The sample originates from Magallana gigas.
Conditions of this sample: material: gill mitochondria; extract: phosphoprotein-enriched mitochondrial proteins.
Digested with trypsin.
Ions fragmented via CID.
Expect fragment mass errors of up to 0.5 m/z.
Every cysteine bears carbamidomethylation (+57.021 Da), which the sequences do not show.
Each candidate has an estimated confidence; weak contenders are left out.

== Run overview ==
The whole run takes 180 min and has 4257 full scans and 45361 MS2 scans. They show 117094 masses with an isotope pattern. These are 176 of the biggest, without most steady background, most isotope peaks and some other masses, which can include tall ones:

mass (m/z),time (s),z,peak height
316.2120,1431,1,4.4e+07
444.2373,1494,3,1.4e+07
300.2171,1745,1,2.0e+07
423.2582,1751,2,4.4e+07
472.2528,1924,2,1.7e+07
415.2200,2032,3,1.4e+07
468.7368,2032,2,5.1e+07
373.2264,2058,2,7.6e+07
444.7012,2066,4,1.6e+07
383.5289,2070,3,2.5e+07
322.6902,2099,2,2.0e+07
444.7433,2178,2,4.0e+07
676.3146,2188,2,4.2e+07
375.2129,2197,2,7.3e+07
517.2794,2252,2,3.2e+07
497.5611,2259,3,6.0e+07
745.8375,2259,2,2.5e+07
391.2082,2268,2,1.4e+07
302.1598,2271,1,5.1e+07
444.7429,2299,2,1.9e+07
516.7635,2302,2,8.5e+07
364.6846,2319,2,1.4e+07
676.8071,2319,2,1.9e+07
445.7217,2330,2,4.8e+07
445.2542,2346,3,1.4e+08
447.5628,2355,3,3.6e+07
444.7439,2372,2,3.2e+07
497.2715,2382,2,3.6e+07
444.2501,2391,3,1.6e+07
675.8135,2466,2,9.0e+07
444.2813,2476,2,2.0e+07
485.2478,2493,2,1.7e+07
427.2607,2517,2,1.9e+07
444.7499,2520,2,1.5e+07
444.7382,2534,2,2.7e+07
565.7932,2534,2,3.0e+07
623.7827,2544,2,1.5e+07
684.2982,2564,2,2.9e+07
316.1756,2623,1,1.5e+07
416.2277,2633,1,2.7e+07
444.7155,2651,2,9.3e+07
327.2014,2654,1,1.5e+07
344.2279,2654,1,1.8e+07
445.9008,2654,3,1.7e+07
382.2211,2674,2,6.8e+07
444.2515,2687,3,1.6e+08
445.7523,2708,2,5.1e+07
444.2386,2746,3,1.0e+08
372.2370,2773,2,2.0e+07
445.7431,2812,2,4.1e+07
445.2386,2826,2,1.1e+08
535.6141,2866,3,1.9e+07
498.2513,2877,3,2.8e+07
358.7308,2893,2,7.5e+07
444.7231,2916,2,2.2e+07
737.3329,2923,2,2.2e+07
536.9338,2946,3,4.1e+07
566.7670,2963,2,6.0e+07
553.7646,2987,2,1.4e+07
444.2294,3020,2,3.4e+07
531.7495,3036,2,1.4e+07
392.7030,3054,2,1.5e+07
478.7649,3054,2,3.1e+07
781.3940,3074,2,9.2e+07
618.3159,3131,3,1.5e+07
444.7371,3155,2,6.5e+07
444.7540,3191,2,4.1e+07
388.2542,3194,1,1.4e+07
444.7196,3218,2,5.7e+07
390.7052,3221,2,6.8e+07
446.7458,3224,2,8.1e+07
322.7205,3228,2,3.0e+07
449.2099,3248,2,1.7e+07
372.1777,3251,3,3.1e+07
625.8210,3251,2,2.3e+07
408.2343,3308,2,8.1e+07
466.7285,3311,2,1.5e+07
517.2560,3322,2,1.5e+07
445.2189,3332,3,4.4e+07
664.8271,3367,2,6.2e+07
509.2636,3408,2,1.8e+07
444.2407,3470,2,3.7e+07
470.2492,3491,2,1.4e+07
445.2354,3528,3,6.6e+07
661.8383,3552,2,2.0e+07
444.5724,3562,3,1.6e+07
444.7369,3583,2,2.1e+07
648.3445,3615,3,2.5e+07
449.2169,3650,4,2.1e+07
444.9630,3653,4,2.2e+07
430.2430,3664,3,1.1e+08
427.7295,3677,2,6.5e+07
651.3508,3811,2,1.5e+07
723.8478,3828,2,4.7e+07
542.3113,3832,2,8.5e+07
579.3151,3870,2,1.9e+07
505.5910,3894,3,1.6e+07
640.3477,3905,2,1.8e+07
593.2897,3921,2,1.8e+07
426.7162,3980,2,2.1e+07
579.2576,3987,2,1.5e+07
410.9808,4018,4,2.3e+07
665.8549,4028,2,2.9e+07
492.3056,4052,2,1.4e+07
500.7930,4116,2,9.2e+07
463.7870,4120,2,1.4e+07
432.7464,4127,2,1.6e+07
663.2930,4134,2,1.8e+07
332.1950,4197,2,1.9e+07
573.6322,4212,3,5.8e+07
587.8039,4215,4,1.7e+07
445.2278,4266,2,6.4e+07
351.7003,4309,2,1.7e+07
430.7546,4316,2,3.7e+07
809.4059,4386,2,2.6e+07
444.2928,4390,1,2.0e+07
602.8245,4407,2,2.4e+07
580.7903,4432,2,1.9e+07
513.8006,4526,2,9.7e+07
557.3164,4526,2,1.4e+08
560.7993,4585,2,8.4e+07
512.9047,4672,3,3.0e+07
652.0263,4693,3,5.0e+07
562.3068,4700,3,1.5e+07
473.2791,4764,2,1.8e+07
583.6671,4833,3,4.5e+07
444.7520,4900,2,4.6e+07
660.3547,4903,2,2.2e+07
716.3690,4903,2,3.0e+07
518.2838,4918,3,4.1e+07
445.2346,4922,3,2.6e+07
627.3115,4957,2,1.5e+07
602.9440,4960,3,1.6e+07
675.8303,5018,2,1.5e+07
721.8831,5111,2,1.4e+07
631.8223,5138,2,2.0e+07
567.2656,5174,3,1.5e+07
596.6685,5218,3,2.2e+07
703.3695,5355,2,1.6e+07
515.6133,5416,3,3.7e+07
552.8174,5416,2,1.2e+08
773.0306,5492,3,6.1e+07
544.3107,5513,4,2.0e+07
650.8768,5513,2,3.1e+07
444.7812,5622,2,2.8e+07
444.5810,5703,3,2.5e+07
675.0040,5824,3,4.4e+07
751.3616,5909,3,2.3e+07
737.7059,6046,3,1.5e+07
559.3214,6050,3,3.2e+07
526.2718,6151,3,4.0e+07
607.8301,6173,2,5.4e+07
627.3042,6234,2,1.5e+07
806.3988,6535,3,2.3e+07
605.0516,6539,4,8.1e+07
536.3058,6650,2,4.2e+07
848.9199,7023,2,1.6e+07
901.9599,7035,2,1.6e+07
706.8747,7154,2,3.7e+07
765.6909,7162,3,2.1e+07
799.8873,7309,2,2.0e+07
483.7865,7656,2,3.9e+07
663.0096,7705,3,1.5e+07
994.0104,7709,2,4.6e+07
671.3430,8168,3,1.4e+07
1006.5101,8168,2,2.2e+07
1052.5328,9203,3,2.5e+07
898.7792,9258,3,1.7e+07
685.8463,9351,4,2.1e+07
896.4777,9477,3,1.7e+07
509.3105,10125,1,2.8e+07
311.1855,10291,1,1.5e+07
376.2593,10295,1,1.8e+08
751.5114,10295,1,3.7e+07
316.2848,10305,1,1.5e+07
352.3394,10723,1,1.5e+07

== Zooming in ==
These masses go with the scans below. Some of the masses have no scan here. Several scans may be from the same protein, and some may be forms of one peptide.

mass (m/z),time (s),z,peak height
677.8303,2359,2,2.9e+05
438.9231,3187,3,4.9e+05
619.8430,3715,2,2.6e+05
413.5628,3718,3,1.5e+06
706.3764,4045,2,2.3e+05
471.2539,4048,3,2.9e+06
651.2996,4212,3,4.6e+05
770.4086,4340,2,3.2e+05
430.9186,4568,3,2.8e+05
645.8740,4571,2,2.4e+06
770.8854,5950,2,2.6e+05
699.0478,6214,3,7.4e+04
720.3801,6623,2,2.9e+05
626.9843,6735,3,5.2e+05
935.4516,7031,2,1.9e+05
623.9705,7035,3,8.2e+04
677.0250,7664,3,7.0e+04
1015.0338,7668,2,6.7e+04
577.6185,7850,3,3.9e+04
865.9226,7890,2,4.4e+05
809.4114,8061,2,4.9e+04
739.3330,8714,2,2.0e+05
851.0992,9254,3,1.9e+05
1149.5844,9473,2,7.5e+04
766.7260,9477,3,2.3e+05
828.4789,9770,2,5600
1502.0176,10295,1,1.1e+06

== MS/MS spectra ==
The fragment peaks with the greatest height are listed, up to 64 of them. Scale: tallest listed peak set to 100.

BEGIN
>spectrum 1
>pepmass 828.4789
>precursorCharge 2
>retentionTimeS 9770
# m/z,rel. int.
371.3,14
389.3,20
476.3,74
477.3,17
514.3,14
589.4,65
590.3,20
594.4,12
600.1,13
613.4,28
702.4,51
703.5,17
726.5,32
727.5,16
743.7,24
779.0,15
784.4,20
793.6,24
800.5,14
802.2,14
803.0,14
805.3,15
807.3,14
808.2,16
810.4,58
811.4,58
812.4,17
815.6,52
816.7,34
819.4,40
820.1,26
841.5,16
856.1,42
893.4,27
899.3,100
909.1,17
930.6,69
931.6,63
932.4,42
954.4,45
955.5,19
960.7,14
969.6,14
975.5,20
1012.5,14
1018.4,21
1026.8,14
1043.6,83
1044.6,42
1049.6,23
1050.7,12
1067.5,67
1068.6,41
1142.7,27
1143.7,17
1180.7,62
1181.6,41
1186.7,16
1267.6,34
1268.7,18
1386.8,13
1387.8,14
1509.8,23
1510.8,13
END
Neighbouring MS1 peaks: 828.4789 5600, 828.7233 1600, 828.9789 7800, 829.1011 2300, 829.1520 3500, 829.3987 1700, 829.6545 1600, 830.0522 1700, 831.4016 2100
Potential peptides: {"AVVDEVLDIILSELK": 0.99}
Ions assigned: y9 at 1043.6, y4 at 476.3, y8 at 930.6, b10 at 1067.5, y5 at 589.4, b11 at 1180.7, y7 at 815.6, y6 at 702.4, b9 at 954.4, y9 isotope at 1044.6, b11 isotope at 1181.6, b10 isotope at 1068.6, prec-H2O++ at 819.4, b12 at 1267.6, y7 isotope at 816.7, b7 at 726.5, b6 at 613.4, y10 at 1142.7, y13++ at 743.7, b10-H2O at 1049.6, b14 at 1509.8, y3 at 389.3, y5 isotope at 590.3, b9 isotope at 955.5, b12 isotope at 1268.7, y4 isotope at 477.3, y10 isotope at 1143.7, y6 isotope at 703.5, b7 isotope at 727.5, b8 at 841.5, b5 at 514.3, y3-H2O at 371.3, y12 isotope at 1387.8, b14 isotope at 1510.8, y12 at 1386.8, b10-H2O isotope at 1050.7

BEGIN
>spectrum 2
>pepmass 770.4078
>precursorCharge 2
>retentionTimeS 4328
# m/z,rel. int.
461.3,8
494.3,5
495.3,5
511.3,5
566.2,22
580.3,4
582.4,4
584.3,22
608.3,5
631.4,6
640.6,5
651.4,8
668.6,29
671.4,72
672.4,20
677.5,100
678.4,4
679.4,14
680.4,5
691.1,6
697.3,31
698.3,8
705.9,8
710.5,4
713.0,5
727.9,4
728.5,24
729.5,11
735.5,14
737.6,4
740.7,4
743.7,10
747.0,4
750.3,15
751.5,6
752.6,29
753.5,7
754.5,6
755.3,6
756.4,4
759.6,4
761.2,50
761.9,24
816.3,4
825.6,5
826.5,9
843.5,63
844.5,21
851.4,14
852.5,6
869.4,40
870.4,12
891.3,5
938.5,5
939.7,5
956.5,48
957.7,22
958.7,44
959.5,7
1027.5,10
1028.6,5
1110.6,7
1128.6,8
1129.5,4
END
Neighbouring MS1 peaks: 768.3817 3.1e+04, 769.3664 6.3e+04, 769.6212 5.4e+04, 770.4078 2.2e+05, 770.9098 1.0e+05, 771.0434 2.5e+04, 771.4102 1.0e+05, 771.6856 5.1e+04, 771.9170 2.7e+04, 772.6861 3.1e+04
Potential peptides: {"DAPQTAIATPLGQTR": 0.99}
Ions assigned: y13++ at 677.5, y6 at 671.4, y8 at 843.5, prec-H2O++ at 761.2, y9 at 956.5, b9 at 869.4, b7 at 697.3, y13-H2O++ at 668.6, b6 at 584.3, y9 isotope at 957.7, b6-H2O at 566.2, y8 isotope at 844.5, y6 isotope at 672.4, b8-H2O at 750.3, b9-H2O at 851.4, b7-H2O at 679.4, b9 isotope at 870.4, y10 at 1027.5, y8-NH3 at 826.5, y4 at 461.3, y11 at 1128.6, b7 isotope at 698.3, y11-H2O at 1110.6, b5-H2O at 495.3, y10 isotope at 1028.6, y14++ at 713.0, y11 isotope at 1129.5

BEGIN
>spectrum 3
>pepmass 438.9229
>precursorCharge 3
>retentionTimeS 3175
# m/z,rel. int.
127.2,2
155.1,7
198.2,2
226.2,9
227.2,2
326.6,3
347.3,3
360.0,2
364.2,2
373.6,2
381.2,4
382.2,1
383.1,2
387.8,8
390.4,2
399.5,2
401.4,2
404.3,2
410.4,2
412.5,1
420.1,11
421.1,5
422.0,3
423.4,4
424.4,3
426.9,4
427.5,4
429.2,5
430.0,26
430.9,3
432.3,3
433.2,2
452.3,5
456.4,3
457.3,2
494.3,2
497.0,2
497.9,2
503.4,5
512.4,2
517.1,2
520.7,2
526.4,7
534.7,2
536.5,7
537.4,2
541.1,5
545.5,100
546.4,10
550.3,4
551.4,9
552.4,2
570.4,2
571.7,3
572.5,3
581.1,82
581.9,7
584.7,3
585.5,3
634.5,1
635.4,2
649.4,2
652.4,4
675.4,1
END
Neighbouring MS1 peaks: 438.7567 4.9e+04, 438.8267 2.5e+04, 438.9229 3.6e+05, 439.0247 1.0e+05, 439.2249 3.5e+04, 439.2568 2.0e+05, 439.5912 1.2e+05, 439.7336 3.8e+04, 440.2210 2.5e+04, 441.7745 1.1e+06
Potential peptides: {"GPAPLNLTVAPHK": 0.99}
Ions assigned: y10++ at 545.5, y11++ at 581.1, y12+++ at 420.1, y5 at 551.4, b3 at 226.2, b2 at 155.1, y4 at 452.3, y6 at 652.4, b6 at 550.3, y3 at 381.2, y9++ at 497.0, y5 isotope at 552.4

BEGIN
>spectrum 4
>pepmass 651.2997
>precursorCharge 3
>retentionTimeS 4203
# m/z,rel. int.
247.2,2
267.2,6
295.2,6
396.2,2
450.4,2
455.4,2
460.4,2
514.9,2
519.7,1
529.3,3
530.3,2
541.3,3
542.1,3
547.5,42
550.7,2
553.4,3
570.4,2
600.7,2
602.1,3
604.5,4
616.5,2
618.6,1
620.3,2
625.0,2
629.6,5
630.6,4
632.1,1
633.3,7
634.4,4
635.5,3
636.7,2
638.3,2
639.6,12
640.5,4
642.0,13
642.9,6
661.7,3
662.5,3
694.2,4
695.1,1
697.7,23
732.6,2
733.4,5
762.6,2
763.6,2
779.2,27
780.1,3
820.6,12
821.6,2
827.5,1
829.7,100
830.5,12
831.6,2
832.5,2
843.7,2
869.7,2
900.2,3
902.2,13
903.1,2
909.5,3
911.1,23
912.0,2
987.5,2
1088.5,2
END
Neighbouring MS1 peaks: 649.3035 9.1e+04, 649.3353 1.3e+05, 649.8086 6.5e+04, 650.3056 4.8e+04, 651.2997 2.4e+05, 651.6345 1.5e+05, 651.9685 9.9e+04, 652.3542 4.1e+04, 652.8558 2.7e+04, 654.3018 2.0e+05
Potential peptides: {"MYTYADQAVSKEDFQR": 0.99}
Ions assigned: y14++ at 829.7, y14-H2O+++ or y4-H2O at 547.5, y13++ at 779.2, y12++ at 697.7, y15++ at 911.1, y15-H2O++ at 902.2, y14-H2O++ at 820.6, a2 at 267.2, b2 at 295.2, y10++ at 604.5, y7 at 909.5, b4-H2O at 541.3, b3 at 396.2, y7++ at 455.4, y3 at 450.4

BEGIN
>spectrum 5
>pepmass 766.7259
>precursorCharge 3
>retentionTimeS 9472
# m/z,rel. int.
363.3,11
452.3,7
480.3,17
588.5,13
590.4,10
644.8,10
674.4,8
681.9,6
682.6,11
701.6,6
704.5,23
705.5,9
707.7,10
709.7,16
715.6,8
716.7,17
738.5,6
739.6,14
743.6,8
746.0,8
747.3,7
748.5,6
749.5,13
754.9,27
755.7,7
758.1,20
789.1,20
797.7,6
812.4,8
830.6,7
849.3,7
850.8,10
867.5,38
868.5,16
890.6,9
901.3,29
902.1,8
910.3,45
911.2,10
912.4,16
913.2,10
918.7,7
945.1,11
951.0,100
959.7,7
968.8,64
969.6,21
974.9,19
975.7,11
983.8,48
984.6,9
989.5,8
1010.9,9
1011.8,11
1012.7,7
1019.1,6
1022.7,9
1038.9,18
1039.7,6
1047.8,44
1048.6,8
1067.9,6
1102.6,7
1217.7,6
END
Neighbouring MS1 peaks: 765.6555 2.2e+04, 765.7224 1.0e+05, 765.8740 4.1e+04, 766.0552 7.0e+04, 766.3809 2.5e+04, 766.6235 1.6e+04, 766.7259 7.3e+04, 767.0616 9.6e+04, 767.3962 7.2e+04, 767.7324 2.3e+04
Potential peptides: {"GFGAFPALEVLDLTYNNLSEK": 0.99}
Ions assigned: b18++ at 968.8, y17++ at 983.8, y16++ at 910.3, y19++ at 1047.8, y7 at 867.5, y6 at 704.5, b15-H2O++ at 789.1, b14++ at 716.7, b5 at 480.3, y7 isotope at 868.5, b17++ at 912.4, y3 at 363.3, y5 at 590.4, b14-H2O++ at 707.7, y6 isotope at 705.5, b9 at 890.6, b10 at 989.5, b18-H2O++ at 959.7, a5 at 452.3, b11 at 1102.6, b12 at 1217.7, y18++ at 1019.1

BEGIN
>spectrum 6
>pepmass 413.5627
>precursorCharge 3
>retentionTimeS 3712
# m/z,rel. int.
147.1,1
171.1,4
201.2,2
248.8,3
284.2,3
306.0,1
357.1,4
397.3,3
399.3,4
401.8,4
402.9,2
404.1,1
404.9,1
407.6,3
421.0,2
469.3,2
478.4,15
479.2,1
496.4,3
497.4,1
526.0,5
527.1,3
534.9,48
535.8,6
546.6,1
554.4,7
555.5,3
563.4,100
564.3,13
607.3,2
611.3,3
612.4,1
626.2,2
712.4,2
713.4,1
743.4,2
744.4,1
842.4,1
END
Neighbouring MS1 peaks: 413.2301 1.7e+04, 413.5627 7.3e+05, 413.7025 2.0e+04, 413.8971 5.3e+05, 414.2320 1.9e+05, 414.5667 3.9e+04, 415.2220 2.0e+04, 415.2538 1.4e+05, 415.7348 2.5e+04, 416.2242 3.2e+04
Potential peptides: {"LGLDQTDVIHK": 0.99}
Ions assigned: y10++ at 563.4, y9++ at 534.9, y8++ or b9++ at 478.4, y10-H2O++ at 554.4, y9-H2O++ at 526.0, b2 at 171.1, b4 at 399.3, y3 at 397.3, y4 at 496.4, y5 at 611.3, y4++ at 248.8, prec-H2O+++ at 407.6, y6 at 712.4, b7 at 743.4, y4 isotope at 497.4, b8 at 842.4, y5 isotope at 612.4

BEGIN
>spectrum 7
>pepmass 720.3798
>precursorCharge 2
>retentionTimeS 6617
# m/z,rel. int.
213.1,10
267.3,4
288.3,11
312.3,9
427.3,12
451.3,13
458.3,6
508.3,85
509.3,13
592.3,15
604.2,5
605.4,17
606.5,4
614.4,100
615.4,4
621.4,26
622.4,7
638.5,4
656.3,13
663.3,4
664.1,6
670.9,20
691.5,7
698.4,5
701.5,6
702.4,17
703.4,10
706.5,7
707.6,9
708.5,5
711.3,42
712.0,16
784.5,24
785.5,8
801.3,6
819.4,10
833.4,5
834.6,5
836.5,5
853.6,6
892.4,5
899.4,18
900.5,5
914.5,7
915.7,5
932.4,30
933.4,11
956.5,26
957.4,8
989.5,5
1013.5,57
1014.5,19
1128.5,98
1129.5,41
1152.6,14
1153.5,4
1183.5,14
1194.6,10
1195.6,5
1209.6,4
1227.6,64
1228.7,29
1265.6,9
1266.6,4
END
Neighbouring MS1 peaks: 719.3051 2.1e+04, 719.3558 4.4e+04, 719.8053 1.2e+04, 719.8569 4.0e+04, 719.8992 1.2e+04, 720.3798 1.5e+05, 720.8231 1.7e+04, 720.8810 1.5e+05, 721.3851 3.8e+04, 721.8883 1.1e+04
Potential peptides: {"VLVDGGDYIGYLR": 0.99}
Ions assigned: y11++ at 614.4, y10 at 1128.5, y4 at 508.3, y11 at 1227.6, y9 at 1013.5, prec-H2O++ at 711.3, y10 isotope at 1129.5, b9 at 932.4, y11 isotope at 1228.7, y8 at 956.5, y5 at 621.4, y6 at 784.5, y12++ at 670.9, y9 isotope at 1014.5, y7 at 899.4, y11-H2O++ at 605.4, b11 at 1152.6, y4 isotope at 509.3, y3 at 451.3, b7 at 656.3, b4 at 427.3, y2 at 288.3, b9 isotope at 933.4, b8 at 819.4, b2 at 213.1, b3 at 312.3, b12 at 1265.6, y8 isotope at 957.4, y6 isotope at 785.5, y5 isotope at 622.4, b9-H2O at 914.5, y7 isotope at 900.5, b10 at 989.5, y11-H2O at 1209.6, b11 isotope at 1153.5, b12 isotope at 1266.6

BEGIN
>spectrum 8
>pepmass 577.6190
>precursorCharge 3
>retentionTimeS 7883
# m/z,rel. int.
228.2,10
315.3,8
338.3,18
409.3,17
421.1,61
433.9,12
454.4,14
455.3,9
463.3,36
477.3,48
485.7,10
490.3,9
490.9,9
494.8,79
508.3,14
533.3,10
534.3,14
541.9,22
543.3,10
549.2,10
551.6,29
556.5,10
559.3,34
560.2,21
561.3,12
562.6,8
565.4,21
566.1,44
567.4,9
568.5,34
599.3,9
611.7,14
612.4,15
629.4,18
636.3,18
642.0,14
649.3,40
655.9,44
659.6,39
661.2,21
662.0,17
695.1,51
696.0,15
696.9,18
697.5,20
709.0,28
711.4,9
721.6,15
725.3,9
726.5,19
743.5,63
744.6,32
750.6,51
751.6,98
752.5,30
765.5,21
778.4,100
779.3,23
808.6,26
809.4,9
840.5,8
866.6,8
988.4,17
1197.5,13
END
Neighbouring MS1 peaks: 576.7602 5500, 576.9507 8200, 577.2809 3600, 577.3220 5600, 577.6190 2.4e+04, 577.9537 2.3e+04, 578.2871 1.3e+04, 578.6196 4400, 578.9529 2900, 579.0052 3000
Potential peptides: {"NSLSNLNPIEDIMDR": 0.99}
Ions assigned: y6 at 778.4, y8++ at 494.8, b7 at 743.5, y3 or b8++ at 421.1, b9++ at 477.3, b12++ at 655.9, y5 at 649.3, b7 isotope at 744.6, y12++ at 709.0, y6 isotope at 779.3, b10++ at 541.9, y13++ at 765.5, b6 at 629.4, y8 at 988.4, b6-NH3 at 612.4, b13++ at 721.6, y4 at 534.3, b11 at 1197.5, b11++ or y10-H2O++ at 599.3, y14++ at 809.4, b8 at 840.5, b3 or b6++ at 315.3

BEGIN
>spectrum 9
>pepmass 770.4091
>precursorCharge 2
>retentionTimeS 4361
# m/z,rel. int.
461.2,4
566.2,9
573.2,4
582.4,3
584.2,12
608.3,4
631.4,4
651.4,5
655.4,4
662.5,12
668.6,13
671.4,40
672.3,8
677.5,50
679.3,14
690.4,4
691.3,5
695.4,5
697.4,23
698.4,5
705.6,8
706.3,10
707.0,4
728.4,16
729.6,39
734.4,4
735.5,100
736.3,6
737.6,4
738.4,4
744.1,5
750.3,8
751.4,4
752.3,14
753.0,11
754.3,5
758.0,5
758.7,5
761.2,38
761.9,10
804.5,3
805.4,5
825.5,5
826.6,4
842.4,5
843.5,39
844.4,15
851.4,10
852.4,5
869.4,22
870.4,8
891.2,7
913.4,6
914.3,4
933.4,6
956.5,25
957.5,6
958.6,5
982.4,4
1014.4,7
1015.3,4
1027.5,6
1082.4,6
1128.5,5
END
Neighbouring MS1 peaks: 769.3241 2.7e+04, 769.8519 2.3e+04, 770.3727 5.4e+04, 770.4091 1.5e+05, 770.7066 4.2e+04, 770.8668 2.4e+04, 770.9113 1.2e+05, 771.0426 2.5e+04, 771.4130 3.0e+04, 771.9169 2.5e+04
Same precursor as scan 2. The peaks in common include scan 2's b9, y4, y6, y8, y9, y10, y11 and y13++.
Potential peptides: {"DAPQTAIATPLGQTR": 0.99}
Ions assigned: y13++ at 677.5, y6 at 671.4, y8 at 843.5, prec-H2O++ at 761.2, y9 at 956.5, b7 at 697.4, b9 at 869.4, y8 isotope at 844.4, b7-H2O at 679.3, y13-H2O++ at 668.6, b6 at 584.2, b9-H2O at 851.4, b6-H2O at 566.2, y6 isotope at 672.3, b9 isotope at 870.4, b8-H2O at 750.3, y9 isotope at 957.5, y10 at 1027.5, y8-H2O at 825.5, y7-H2O at 754.3, y11 at 1128.5, b7 isotope at 698.4, y4 at 461.2

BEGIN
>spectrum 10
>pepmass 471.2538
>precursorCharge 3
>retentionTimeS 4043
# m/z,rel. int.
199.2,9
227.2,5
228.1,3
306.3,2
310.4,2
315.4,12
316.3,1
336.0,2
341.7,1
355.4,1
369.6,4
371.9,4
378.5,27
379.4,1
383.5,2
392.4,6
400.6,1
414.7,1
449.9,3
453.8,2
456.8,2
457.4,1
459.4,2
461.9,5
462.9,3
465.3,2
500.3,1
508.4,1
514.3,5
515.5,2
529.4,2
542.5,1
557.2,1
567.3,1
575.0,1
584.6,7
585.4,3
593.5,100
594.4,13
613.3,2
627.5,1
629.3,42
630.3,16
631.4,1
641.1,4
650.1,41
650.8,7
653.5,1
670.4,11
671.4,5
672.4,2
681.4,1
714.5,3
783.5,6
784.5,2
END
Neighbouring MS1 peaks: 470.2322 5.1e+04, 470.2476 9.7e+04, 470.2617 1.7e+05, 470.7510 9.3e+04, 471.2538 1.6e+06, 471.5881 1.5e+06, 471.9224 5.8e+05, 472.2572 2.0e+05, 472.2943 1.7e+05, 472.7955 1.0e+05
Potential peptides: {"ILKEEGIN(deam)GFYK": 0.99}
Ions assigned: y10++ at 593.5, y5 at 629.3, y11++ at 650.1, y5 isotope at 630.3, y5++ at 315.4, b6 at 670.4, a2 at 199.2, b7++ at 392.4, b7 at 783.5, b2 at 227.2, y4 at 514.3, b6 isotope at 671.4, y6++ at 371.9, b8++ at 449.9, b7 isotope at 784.5, y9++ at 529.4, y4 isotope at 515.5

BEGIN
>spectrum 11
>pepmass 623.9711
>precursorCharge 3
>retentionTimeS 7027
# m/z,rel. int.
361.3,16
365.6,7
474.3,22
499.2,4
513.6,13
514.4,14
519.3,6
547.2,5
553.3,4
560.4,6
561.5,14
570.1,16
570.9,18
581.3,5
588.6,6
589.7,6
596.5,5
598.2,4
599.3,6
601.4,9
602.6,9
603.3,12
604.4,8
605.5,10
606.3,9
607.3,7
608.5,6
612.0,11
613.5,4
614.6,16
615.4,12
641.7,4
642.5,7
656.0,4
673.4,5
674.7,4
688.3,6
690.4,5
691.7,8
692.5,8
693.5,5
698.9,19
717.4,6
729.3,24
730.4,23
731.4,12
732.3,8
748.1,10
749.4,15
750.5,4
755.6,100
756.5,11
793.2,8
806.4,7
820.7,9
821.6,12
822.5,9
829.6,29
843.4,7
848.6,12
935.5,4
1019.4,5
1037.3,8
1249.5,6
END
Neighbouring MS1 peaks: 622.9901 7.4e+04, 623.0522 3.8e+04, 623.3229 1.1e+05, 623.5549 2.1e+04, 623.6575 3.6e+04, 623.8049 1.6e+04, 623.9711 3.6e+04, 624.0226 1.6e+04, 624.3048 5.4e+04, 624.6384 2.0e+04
Potential peptides: {"IVYGNAMGEENAFLWR": 0.99}
Ions assigned: b14++ at 755.6, y14++ at 829.6, y3 at 474.3, b13++ at 698.9, y2 at 361.3, b7 at 749.4, y9++ at 561.5, y4-H2O at 603.3, b15++ at 848.6, y13++ at 748.1, b6-NH3 at 601.4, y5 at 692.5, b12 at 1249.5, b5 at 547.2, b7 isotope at 750.5

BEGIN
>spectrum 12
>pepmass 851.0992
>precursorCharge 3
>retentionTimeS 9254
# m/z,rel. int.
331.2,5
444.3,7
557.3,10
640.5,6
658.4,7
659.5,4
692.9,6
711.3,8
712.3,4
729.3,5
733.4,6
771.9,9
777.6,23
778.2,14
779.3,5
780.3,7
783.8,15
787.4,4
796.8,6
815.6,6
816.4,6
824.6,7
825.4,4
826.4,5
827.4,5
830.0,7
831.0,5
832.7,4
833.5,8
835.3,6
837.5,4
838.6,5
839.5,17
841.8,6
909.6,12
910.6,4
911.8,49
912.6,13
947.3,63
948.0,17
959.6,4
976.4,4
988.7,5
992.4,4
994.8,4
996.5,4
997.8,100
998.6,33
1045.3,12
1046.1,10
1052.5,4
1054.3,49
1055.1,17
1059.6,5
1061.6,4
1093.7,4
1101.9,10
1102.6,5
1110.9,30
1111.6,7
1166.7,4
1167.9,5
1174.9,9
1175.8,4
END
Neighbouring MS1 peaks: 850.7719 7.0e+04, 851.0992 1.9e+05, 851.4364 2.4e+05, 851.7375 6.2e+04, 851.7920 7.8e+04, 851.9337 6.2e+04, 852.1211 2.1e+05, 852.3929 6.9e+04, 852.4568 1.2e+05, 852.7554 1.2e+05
Potential peptides: {"AMQLLTANPLIDGHN(deam)DLPWQFR": 0.65, "AMQLLTANPLIDGHNDLPWQFR at M+1": 0.20}
A deamidated peptide is hard to tell from a heavier isotope of the unmodified one.
Ions assigned (first sequence): y17++ at 997.8, y16++ at 947.3, y18++ at 1054.3, y15++ at 911.8, y19++ at 1110.9, y20+++ at 783.8, b5 at 557.3, y20++ at 1174.9, b6 at 658.4, b4 at 444.3, y5 at 733.4, b7 at 729.3, b8-NH3 at 826.4, b3 at 331.2, b11 at 1166.7, b6 isotope at 659.5

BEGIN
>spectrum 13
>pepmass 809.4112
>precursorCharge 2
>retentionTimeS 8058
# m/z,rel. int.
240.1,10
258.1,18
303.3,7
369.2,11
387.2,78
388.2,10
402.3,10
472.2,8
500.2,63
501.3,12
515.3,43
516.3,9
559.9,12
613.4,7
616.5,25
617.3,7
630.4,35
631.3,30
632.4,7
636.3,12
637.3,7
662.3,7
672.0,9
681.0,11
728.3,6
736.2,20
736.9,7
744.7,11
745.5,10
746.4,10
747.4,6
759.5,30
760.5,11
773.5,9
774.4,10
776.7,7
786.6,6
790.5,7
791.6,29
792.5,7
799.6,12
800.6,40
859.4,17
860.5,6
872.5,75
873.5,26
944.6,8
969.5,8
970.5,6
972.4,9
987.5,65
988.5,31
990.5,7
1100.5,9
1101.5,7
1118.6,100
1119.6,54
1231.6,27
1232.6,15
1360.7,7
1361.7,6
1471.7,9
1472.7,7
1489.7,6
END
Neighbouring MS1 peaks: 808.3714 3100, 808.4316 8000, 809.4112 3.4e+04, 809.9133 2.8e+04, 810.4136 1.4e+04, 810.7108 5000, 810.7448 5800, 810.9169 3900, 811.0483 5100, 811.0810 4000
Potential peptides: {"(ac)-SQEIMDLEDIVRK": 0.99}
Ions assigned: y9 at 1118.6, b3 at 387.2, y7 at 872.5, y8 at 987.5, b4 at 500.2, y9 isotope at 1119.6, y4 at 515.3, prec-H2O++ at 800.6, y5 at 630.4, y6 at 759.5, y10 at 1231.6, y7 isotope at 873.5, y10++ at 616.5, b2 at 258.1, b7 at 859.4, y10 isotope at 1232.6, y9++ at 559.9, b4 isotope at 501.3, y6 isotope at 760.5, b3-H2O at 369.2, y11++ at 681.0, b2-H2O at 240.1, b6 at 746.4, b3 isotope at 388.2, y3 at 402.3, y11-H2O++ at 672.0, y9-H2O at 1100.5, y4 isotope at 516.3, b12 at 1471.7, y8-H2O at 969.5, a4 at 472.2, y11 at 1360.7, b12 isotope at 1472.7, y2 at 303.3, b6-H2O at 728.3, b7 isotope at 860.5, y11 isotope at 1361.7, b6 isotope at 747.4

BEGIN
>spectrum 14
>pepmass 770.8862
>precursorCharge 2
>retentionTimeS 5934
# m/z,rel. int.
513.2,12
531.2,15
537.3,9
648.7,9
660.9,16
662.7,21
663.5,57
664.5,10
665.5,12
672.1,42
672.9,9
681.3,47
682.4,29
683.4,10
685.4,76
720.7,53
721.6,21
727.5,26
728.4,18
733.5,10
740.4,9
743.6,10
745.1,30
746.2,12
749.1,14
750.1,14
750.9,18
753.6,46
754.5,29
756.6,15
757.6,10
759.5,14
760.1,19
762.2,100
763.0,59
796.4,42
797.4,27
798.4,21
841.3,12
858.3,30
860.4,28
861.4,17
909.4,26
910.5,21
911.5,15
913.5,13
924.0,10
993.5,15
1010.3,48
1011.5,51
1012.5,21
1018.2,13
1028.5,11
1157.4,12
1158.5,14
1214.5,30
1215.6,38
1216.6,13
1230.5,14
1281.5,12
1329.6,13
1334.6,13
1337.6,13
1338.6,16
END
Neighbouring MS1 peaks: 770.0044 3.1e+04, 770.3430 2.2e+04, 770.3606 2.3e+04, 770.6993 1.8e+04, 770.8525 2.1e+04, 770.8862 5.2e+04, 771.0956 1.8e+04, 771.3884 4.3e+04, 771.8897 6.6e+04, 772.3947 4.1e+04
Potential peptides: {"TPQGFTLDGSSFVGK": 0.99}
Ions assigned: prec-H2O++ at 762.2, y14++ at 720.7, y10 at 1010.3, y7 at 681.3, y8 at 796.4, y13++ at 672.1, y12 at 1214.5, b8 at 860.4, y8 isotope at 797.4, y9 at 909.4, b8 isotope at 861.4, b5 at 531.2, b13 at 1337.6, b5-H2O at 513.2, y11 at 1157.4, y5 at 537.3

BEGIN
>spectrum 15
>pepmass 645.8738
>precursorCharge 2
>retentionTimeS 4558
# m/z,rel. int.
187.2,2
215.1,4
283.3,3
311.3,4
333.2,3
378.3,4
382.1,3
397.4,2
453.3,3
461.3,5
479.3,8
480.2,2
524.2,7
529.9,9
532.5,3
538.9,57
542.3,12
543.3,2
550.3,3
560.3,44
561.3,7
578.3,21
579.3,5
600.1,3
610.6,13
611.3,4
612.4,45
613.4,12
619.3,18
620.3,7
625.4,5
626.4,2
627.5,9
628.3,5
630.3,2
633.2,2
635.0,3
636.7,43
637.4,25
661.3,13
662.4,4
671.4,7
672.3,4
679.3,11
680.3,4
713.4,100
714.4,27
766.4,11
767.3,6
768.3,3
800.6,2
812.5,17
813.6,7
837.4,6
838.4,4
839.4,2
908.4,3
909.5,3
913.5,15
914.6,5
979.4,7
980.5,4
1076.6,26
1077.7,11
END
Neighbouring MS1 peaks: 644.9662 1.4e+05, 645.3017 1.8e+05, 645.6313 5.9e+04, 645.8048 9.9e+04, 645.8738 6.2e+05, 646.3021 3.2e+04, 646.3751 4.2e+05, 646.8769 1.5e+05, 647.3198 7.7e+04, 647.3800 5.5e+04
Potential peptides: {"TIYTVTPLVQR": 0.99}
Ions assigned: y6 at 713.4, y9++ at 538.9, y5 at 612.4, b5-H2O at 560.3, prec-H2O++ at 636.7, y6 isotope at 714.4, y9 at 1076.6, b5 at 578.3, y7 at 812.5, y8 at 913.5, b6-H2O at 661.3, y5 isotope at 613.4, y9 isotope at 1077.7, b6 at 679.3, y9-H2O++ at 529.9, b4 at 479.3, y7 isotope at 813.6, b5-H2O isotope at 561.3, y8 isotope at 914.6, b5 isotope at 579.3, b4-H2O at 461.3, b3 at 378.3, b2 at 215.1, b6 isotope at 680.3, b6-H2O isotope at 662.4, a5 at 550.3, a2 at 187.2, b4 isotope at 480.2

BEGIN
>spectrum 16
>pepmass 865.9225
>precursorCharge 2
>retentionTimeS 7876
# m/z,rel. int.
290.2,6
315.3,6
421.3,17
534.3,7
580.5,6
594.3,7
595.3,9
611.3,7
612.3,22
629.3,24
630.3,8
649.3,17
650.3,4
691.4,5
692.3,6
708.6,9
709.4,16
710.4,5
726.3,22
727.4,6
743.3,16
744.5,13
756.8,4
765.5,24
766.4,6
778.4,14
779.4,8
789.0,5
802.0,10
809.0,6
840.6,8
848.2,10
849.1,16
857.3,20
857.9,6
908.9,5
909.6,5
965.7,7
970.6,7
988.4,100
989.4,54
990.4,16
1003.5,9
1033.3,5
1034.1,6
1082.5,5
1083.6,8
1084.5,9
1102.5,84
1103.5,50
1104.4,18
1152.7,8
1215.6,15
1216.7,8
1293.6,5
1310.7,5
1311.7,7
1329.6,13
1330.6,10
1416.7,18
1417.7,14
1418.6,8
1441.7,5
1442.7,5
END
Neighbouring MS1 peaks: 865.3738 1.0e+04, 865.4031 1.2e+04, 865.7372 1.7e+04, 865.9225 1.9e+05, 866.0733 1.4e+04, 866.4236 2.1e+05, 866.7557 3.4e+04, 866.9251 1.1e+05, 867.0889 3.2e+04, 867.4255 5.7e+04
The same neutral mass as scan 8, at another charge and at about the same time. The peaks in common include scan 8's b6, b7, y4, y5, y6, y8, y13++ and y14++.
Potential peptides: {"NSLSNLNPIEDIMDR": 0.99}
Ions assigned: y8 at 988.4, y9 at 1102.5, y8 isotope at 989.4, y9 isotope at 1103.5, b6 at 629.3, y13++ at 765.5, b7-NH3 at 726.3, b6-NH3 at 612.3, y12 at 1416.7, y5 at 649.3, y3 at 421.3, b7 at 743.3, y10 at 1215.6, y12 isotope at 1417.7, y6 at 778.4, y11 at 1329.6, y11 isotope at 1330.6, y9-H2O at 1084.5, b6 isotope at 630.3, y6 isotope at 779.4, y10 isotope at 1216.7, y4 at 534.3, b6-H2O at 611.3, y8-H2O at 970.6, y11-H2O at 1311.7, b7-NH3 isotope at 727.4, b3 at 315.3, y14++ at 809.0, y2 at 290.2, b10 at 1082.5, b13 at 1441.7, b12-NH3 at 1293.6, b13 isotope at 1442.7, b12 at 1310.7, y5 isotope at 650.3

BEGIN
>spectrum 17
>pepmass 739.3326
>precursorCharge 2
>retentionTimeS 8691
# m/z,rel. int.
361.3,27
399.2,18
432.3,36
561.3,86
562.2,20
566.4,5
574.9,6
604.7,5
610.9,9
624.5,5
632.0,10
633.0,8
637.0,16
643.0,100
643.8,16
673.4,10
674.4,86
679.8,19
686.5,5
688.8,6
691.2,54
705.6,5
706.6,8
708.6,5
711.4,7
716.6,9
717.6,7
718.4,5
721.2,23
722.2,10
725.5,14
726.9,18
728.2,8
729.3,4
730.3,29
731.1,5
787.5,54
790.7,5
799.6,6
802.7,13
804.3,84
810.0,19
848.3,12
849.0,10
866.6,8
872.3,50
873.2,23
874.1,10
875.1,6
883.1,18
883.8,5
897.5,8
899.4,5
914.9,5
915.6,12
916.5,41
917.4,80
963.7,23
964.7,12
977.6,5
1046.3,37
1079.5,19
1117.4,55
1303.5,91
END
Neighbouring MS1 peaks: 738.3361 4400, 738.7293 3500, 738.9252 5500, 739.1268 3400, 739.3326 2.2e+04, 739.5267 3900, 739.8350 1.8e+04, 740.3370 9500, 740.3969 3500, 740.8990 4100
Potential peptides: {"TAPNAMSEDEKER": 0.40}
Ions assigned: b12 at 1303.5, y4 at 561.3, b9 at 917.4, b10 at 1046.3, y3 at 432.3, prec-H2O++ at 730.3, y4 isotope at 562.2, b7 at 673.4, y12++ at 688.8, b9-H2O at 899.4, y10++ at 604.7

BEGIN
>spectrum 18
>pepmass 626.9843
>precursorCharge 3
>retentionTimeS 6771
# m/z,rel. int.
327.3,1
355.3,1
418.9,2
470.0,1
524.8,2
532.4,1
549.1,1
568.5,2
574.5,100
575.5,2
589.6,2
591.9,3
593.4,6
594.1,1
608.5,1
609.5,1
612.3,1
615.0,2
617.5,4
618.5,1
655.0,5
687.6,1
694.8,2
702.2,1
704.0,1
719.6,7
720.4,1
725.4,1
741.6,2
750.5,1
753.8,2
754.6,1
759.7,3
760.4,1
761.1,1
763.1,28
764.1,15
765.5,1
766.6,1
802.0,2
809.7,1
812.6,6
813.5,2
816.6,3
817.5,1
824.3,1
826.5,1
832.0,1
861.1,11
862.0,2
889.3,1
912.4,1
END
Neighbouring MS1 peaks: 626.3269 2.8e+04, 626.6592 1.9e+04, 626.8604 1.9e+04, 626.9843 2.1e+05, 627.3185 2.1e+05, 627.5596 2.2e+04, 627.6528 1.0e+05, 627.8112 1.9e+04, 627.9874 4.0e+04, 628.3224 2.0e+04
Potential peptides: {"TGPVSEMEVLAHEAVGPR": 0.99}
Ions assigned: y16+++ at 574.5, y14++ at 763.1, y16++ at 861.1, y13++ at 719.6, y17+++ at 593.4, y15++ at 812.6, y12++ at 655.0, b12-H2O++ at 617.5

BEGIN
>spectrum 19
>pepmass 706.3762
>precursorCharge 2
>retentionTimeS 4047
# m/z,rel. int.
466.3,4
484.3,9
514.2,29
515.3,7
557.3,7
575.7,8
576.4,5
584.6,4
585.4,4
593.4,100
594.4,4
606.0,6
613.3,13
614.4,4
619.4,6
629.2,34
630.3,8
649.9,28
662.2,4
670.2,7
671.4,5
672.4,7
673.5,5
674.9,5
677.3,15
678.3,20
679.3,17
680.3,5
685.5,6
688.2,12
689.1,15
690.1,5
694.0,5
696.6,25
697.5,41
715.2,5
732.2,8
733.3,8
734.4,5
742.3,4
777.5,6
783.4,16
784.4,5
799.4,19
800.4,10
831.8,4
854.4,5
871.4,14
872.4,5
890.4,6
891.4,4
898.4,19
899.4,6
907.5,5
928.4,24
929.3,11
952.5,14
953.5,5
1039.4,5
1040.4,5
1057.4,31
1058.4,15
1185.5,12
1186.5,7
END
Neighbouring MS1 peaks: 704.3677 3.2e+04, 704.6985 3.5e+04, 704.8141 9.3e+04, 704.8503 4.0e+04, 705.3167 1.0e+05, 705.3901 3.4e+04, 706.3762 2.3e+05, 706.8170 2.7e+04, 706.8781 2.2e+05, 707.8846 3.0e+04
The same neutral mass as scan 10, at another charge and at about the same time. Recurring here: scan 10's b6, b7, y4, y5, y10++ and y11++.
Potential peptides: {"ILKEEGIN(deam)GFYK": 0.98}
Ions assigned: y10++ at 593.4, prec-H2O++ at 697.5, y5 at 629.2, y9 at 1057.4, y4 at 514.2, y11++ at 649.9, y8 at 928.4, y7 at 799.4, b8 at 898.4, b7 at 783.4, y9 isotope at 1058.4, b5 at 613.3, y10 at 1185.5, y8 isotope at 929.3, y7 isotope at 800.4, b4 at 484.3, y5 isotope at 630.3, y10 isotope at 1186.5, y4 isotope at 515.3, b6 at 670.2, b8 isotope at 899.4, y9-NH3 at 1040.4, y9-H2O at 1039.4, b7 isotope at 784.4, a5 at 585.4, y6 at 742.3, b5 isotope at 614.4, b4-H2O at 466.3

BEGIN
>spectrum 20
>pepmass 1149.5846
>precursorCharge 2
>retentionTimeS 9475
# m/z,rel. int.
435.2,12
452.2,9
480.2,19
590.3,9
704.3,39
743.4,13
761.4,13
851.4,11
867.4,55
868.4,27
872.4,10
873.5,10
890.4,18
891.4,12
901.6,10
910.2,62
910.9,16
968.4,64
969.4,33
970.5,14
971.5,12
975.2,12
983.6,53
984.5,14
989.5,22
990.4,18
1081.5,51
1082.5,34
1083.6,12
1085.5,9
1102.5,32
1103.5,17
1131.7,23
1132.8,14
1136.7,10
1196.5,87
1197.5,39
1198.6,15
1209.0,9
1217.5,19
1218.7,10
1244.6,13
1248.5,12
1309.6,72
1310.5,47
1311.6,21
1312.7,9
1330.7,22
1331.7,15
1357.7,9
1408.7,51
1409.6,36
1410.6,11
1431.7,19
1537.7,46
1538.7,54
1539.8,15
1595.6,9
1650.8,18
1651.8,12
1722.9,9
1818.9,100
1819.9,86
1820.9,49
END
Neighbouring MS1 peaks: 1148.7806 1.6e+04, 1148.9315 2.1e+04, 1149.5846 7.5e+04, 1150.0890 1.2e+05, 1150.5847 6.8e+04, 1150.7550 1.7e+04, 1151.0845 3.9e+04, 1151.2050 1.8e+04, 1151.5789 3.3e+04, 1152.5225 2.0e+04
Same neutral mass as scan 5, at another charge and at about the same time. The peaks in common include that scan's b10, b11, b12, y5, y6, y7, y16++ and y17++.
Potential peptides: {"GFGAFPALEVLDLTYNNLSEK": 0.99}
Ions assigned: y16 at 1818.9, y10 at 1196.5, y16 isotope at 1819.9, y11 at 1309.6, y8 at 968.4, y16++ at 910.2, y7 at 867.4, y13 isotope at 1538.7, y17++ at 983.6, y9 at 1081.5, y12 at 1408.7, y11 isotope at 1310.5, y13 at 1537.7, y6 at 704.3, y10 isotope at 1197.5, y12 isotope at 1409.6, y9 isotope at 1082.5, y8 isotope at 969.4, b11 at 1102.5, y7 isotope at 868.4, b13 at 1330.7, b10 at 989.5, b12 at 1217.5, b5 at 480.2, b14 at 1431.7, y14 at 1650.8, b9 at 890.4, b11 isotope at 1103.5, b13 isotope at 1331.7, b8 at 761.4, b8-H2O at 743.4, y14 isotope at 1651.8, b9 isotope at 891.4, b9-H2O at 872.4, b12 isotope at 1218.7, a5 at 452.2, y5 at 590.3

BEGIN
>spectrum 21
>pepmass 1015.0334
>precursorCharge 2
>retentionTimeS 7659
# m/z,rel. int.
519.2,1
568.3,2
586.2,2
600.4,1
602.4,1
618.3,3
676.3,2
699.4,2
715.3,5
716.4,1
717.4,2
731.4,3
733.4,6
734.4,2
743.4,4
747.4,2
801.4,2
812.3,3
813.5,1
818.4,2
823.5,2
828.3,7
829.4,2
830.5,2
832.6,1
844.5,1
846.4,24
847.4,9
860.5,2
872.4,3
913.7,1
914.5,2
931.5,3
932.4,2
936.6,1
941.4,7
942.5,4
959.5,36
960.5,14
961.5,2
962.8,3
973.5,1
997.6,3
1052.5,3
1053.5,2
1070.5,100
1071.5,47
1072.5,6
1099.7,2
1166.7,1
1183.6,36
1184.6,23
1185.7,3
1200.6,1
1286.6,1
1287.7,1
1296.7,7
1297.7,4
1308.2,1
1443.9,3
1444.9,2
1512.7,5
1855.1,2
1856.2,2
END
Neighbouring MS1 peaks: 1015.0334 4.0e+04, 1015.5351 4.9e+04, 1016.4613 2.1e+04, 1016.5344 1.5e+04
Potential peptides: {"EVLDEFILPTENQQVVR": 0.99}
Ions assigned: y9 at 1070.5, y9 isotope at 1071.5, y10 at 1183.6, b8 at 959.5, b7 at 846.4, y10 isotope at 1184.6, b8 isotope at 960.5, b7 isotope at 847.4, y11 at 1296.7, b7-H2O at 828.3, b6 at 733.4, b6-H2O at 715.3, y11 isotope at 1297.7, y6 at 743.4, a8 at 931.5, y7 at 872.4, y12 at 1443.9, y9-H2O at 1052.5, b6 isotope at 734.4, b5-H2O at 568.3, y12 isotope at 1444.9, b11 at 1286.6, b6-H2O isotope at 716.4, b11 isotope at 1287.7

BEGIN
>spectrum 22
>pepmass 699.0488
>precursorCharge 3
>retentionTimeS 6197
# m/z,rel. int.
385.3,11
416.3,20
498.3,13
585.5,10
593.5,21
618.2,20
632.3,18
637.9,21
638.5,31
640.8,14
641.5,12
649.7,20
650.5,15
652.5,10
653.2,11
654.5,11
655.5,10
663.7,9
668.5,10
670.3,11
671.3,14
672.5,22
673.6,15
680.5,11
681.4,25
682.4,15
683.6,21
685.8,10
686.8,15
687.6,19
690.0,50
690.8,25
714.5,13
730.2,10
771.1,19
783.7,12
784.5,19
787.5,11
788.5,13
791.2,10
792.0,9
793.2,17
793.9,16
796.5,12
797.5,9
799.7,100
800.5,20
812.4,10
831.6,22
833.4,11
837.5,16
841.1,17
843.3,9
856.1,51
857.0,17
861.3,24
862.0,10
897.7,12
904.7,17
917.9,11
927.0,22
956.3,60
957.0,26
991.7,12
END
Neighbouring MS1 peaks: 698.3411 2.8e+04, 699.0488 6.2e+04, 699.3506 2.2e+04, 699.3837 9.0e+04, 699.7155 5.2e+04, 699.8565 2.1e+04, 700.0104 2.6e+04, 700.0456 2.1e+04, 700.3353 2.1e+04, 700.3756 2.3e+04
Potential peptides: {"IASLIGLEGGHM(ox)IGNSLGALR": 0.99}
Ions assigned: y16++ at 799.7, y19++ at 956.3, y17++ at 856.1, b14++ at 683.6, y4 at 416.3, y15++ at 771.1, b19++ at 904.7, y14++ at 714.5, b5 at 498.3, y20++ at 991.7, y8 at 787.5, b4 at 385.3, b7 at 668.5

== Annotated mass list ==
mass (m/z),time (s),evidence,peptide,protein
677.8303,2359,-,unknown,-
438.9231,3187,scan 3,GPAPLNLTVAPHK,"Cytochrome b-c1 complex subunit Rieske, mitochondrial (C9WSW8)"
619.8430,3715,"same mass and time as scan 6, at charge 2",LGLDQTDVIHK,Dipeptidase (A0A8W8M9K6)
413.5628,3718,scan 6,LGLDQTDVIHK,Dipeptidase (A0A8W8M9K6)
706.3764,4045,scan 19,ILKEEGIN(deam)GFYK,"Phosphate carrier protein, mitochondrial (K1QYT5)"
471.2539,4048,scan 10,ILKEEGIN(deam)GFYK,"Phosphate carrier protein, mitochondrial (K1QYT5)"
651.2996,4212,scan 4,MYTYADQAVSKEDFQR,EF-hand domain-containing protein (A0A8W8LHV3)
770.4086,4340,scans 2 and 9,DAPQTAIATPLGQTR,DUF7789 domain-containing protein (A0A8W8LY11)
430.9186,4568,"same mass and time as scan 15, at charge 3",TIYTVTPLVQR,Uncharacterized protein (A0A8W8MMU6)
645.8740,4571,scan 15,TIYTVTPLVQR,Uncharacterized protein (A0A8W8MMU6)
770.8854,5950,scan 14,TPQGFTLDGSSFVGK,Vacuolar protein sorting-associated protein 13C (K1QCU7)
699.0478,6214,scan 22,IASLIGLEGGHM(ox)IGNSLGALR,Dipeptidase (A0A8W8M9K6)
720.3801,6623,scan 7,VLVDGGDYIGYLR,ER membrane protein complex subunit 7 beta-sandwich domain-containing protein (A0A8W8LBE1)
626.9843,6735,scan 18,TGPVSEMEVLAHEAVGPR,Uncharacterized protein (A0A8W8MMU6)
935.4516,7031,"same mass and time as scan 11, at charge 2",IVYGNAMGEENAFLWR,"Phosphate carrier protein, mitochondrial (K1QYT5)"
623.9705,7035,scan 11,IVYGNAMGEENAFLWR,"Phosphate carrier protein, mitochondrial (K1QYT5)"
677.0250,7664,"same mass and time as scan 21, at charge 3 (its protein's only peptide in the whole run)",EVLDEFILPTENQQVVR,Probable RNA-binding protein EIF1AD (K1PS57) (rests on one peptide)
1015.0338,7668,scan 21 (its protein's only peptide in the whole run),EVLDEFILPTENQQVVR,Probable RNA-binding protein EIF1AD (K1PS57) (rests on one peptide)
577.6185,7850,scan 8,NSLSNLNPIEDIMDR,Dipeptidase (A0A8W8M9K6)
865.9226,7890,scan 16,NSLSNLNPIEDIMDR,Dipeptidase (A0A8W8M9K6)
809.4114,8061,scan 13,(ac)-SQEIMDLEDIVRK,Uncharacterized protein (K1QMK1)
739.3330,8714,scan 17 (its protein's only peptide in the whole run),TAPNAMSEDEKER (only a guess),"Importin N-terminal domain-containing protein (A0A8W8ICQ4), if the peptide is right (rests on one peptide)"
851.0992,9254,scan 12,AMQLLTANPLIDGHN(deam)DLPWQFR (uncertain),a variant or close relative of Dipeptidase (A0A8W8M9K6)
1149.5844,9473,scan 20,GFGAFPALEVLDLTYNNLSEK,Ras suppressor protein 1 (K1Q3C4)
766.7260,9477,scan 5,GFGAFPALEVLDLTYNNLSEK,Ras suppressor protein 1 (K1Q3C4)
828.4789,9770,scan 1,AVVDEVLDIILSELK,Mab-21-like nucleotidyltransferase domain-containing protein (A0A8W8HT77)
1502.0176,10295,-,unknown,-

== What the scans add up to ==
- Scans 6, 8, 12, 16 and 22: 4 peptides of Dipeptidase (A0A8W8M9K6, Magallana gigas) or of its close relatives.
- Scans 10, 11 and 19: 2 peptides of Phosphate carrier protein, mitochondrial (CGI_10012871, K1QYT5, Magallana gigas). These scans cover residues 287-302 and 348-359 of its 503 residues.
- Scans 15 and 18: 2 peptides of Uncharacterized protein (A0A8W8MMU6, Magallana gigas). These scans cover residues 148-176 of its 185 residues.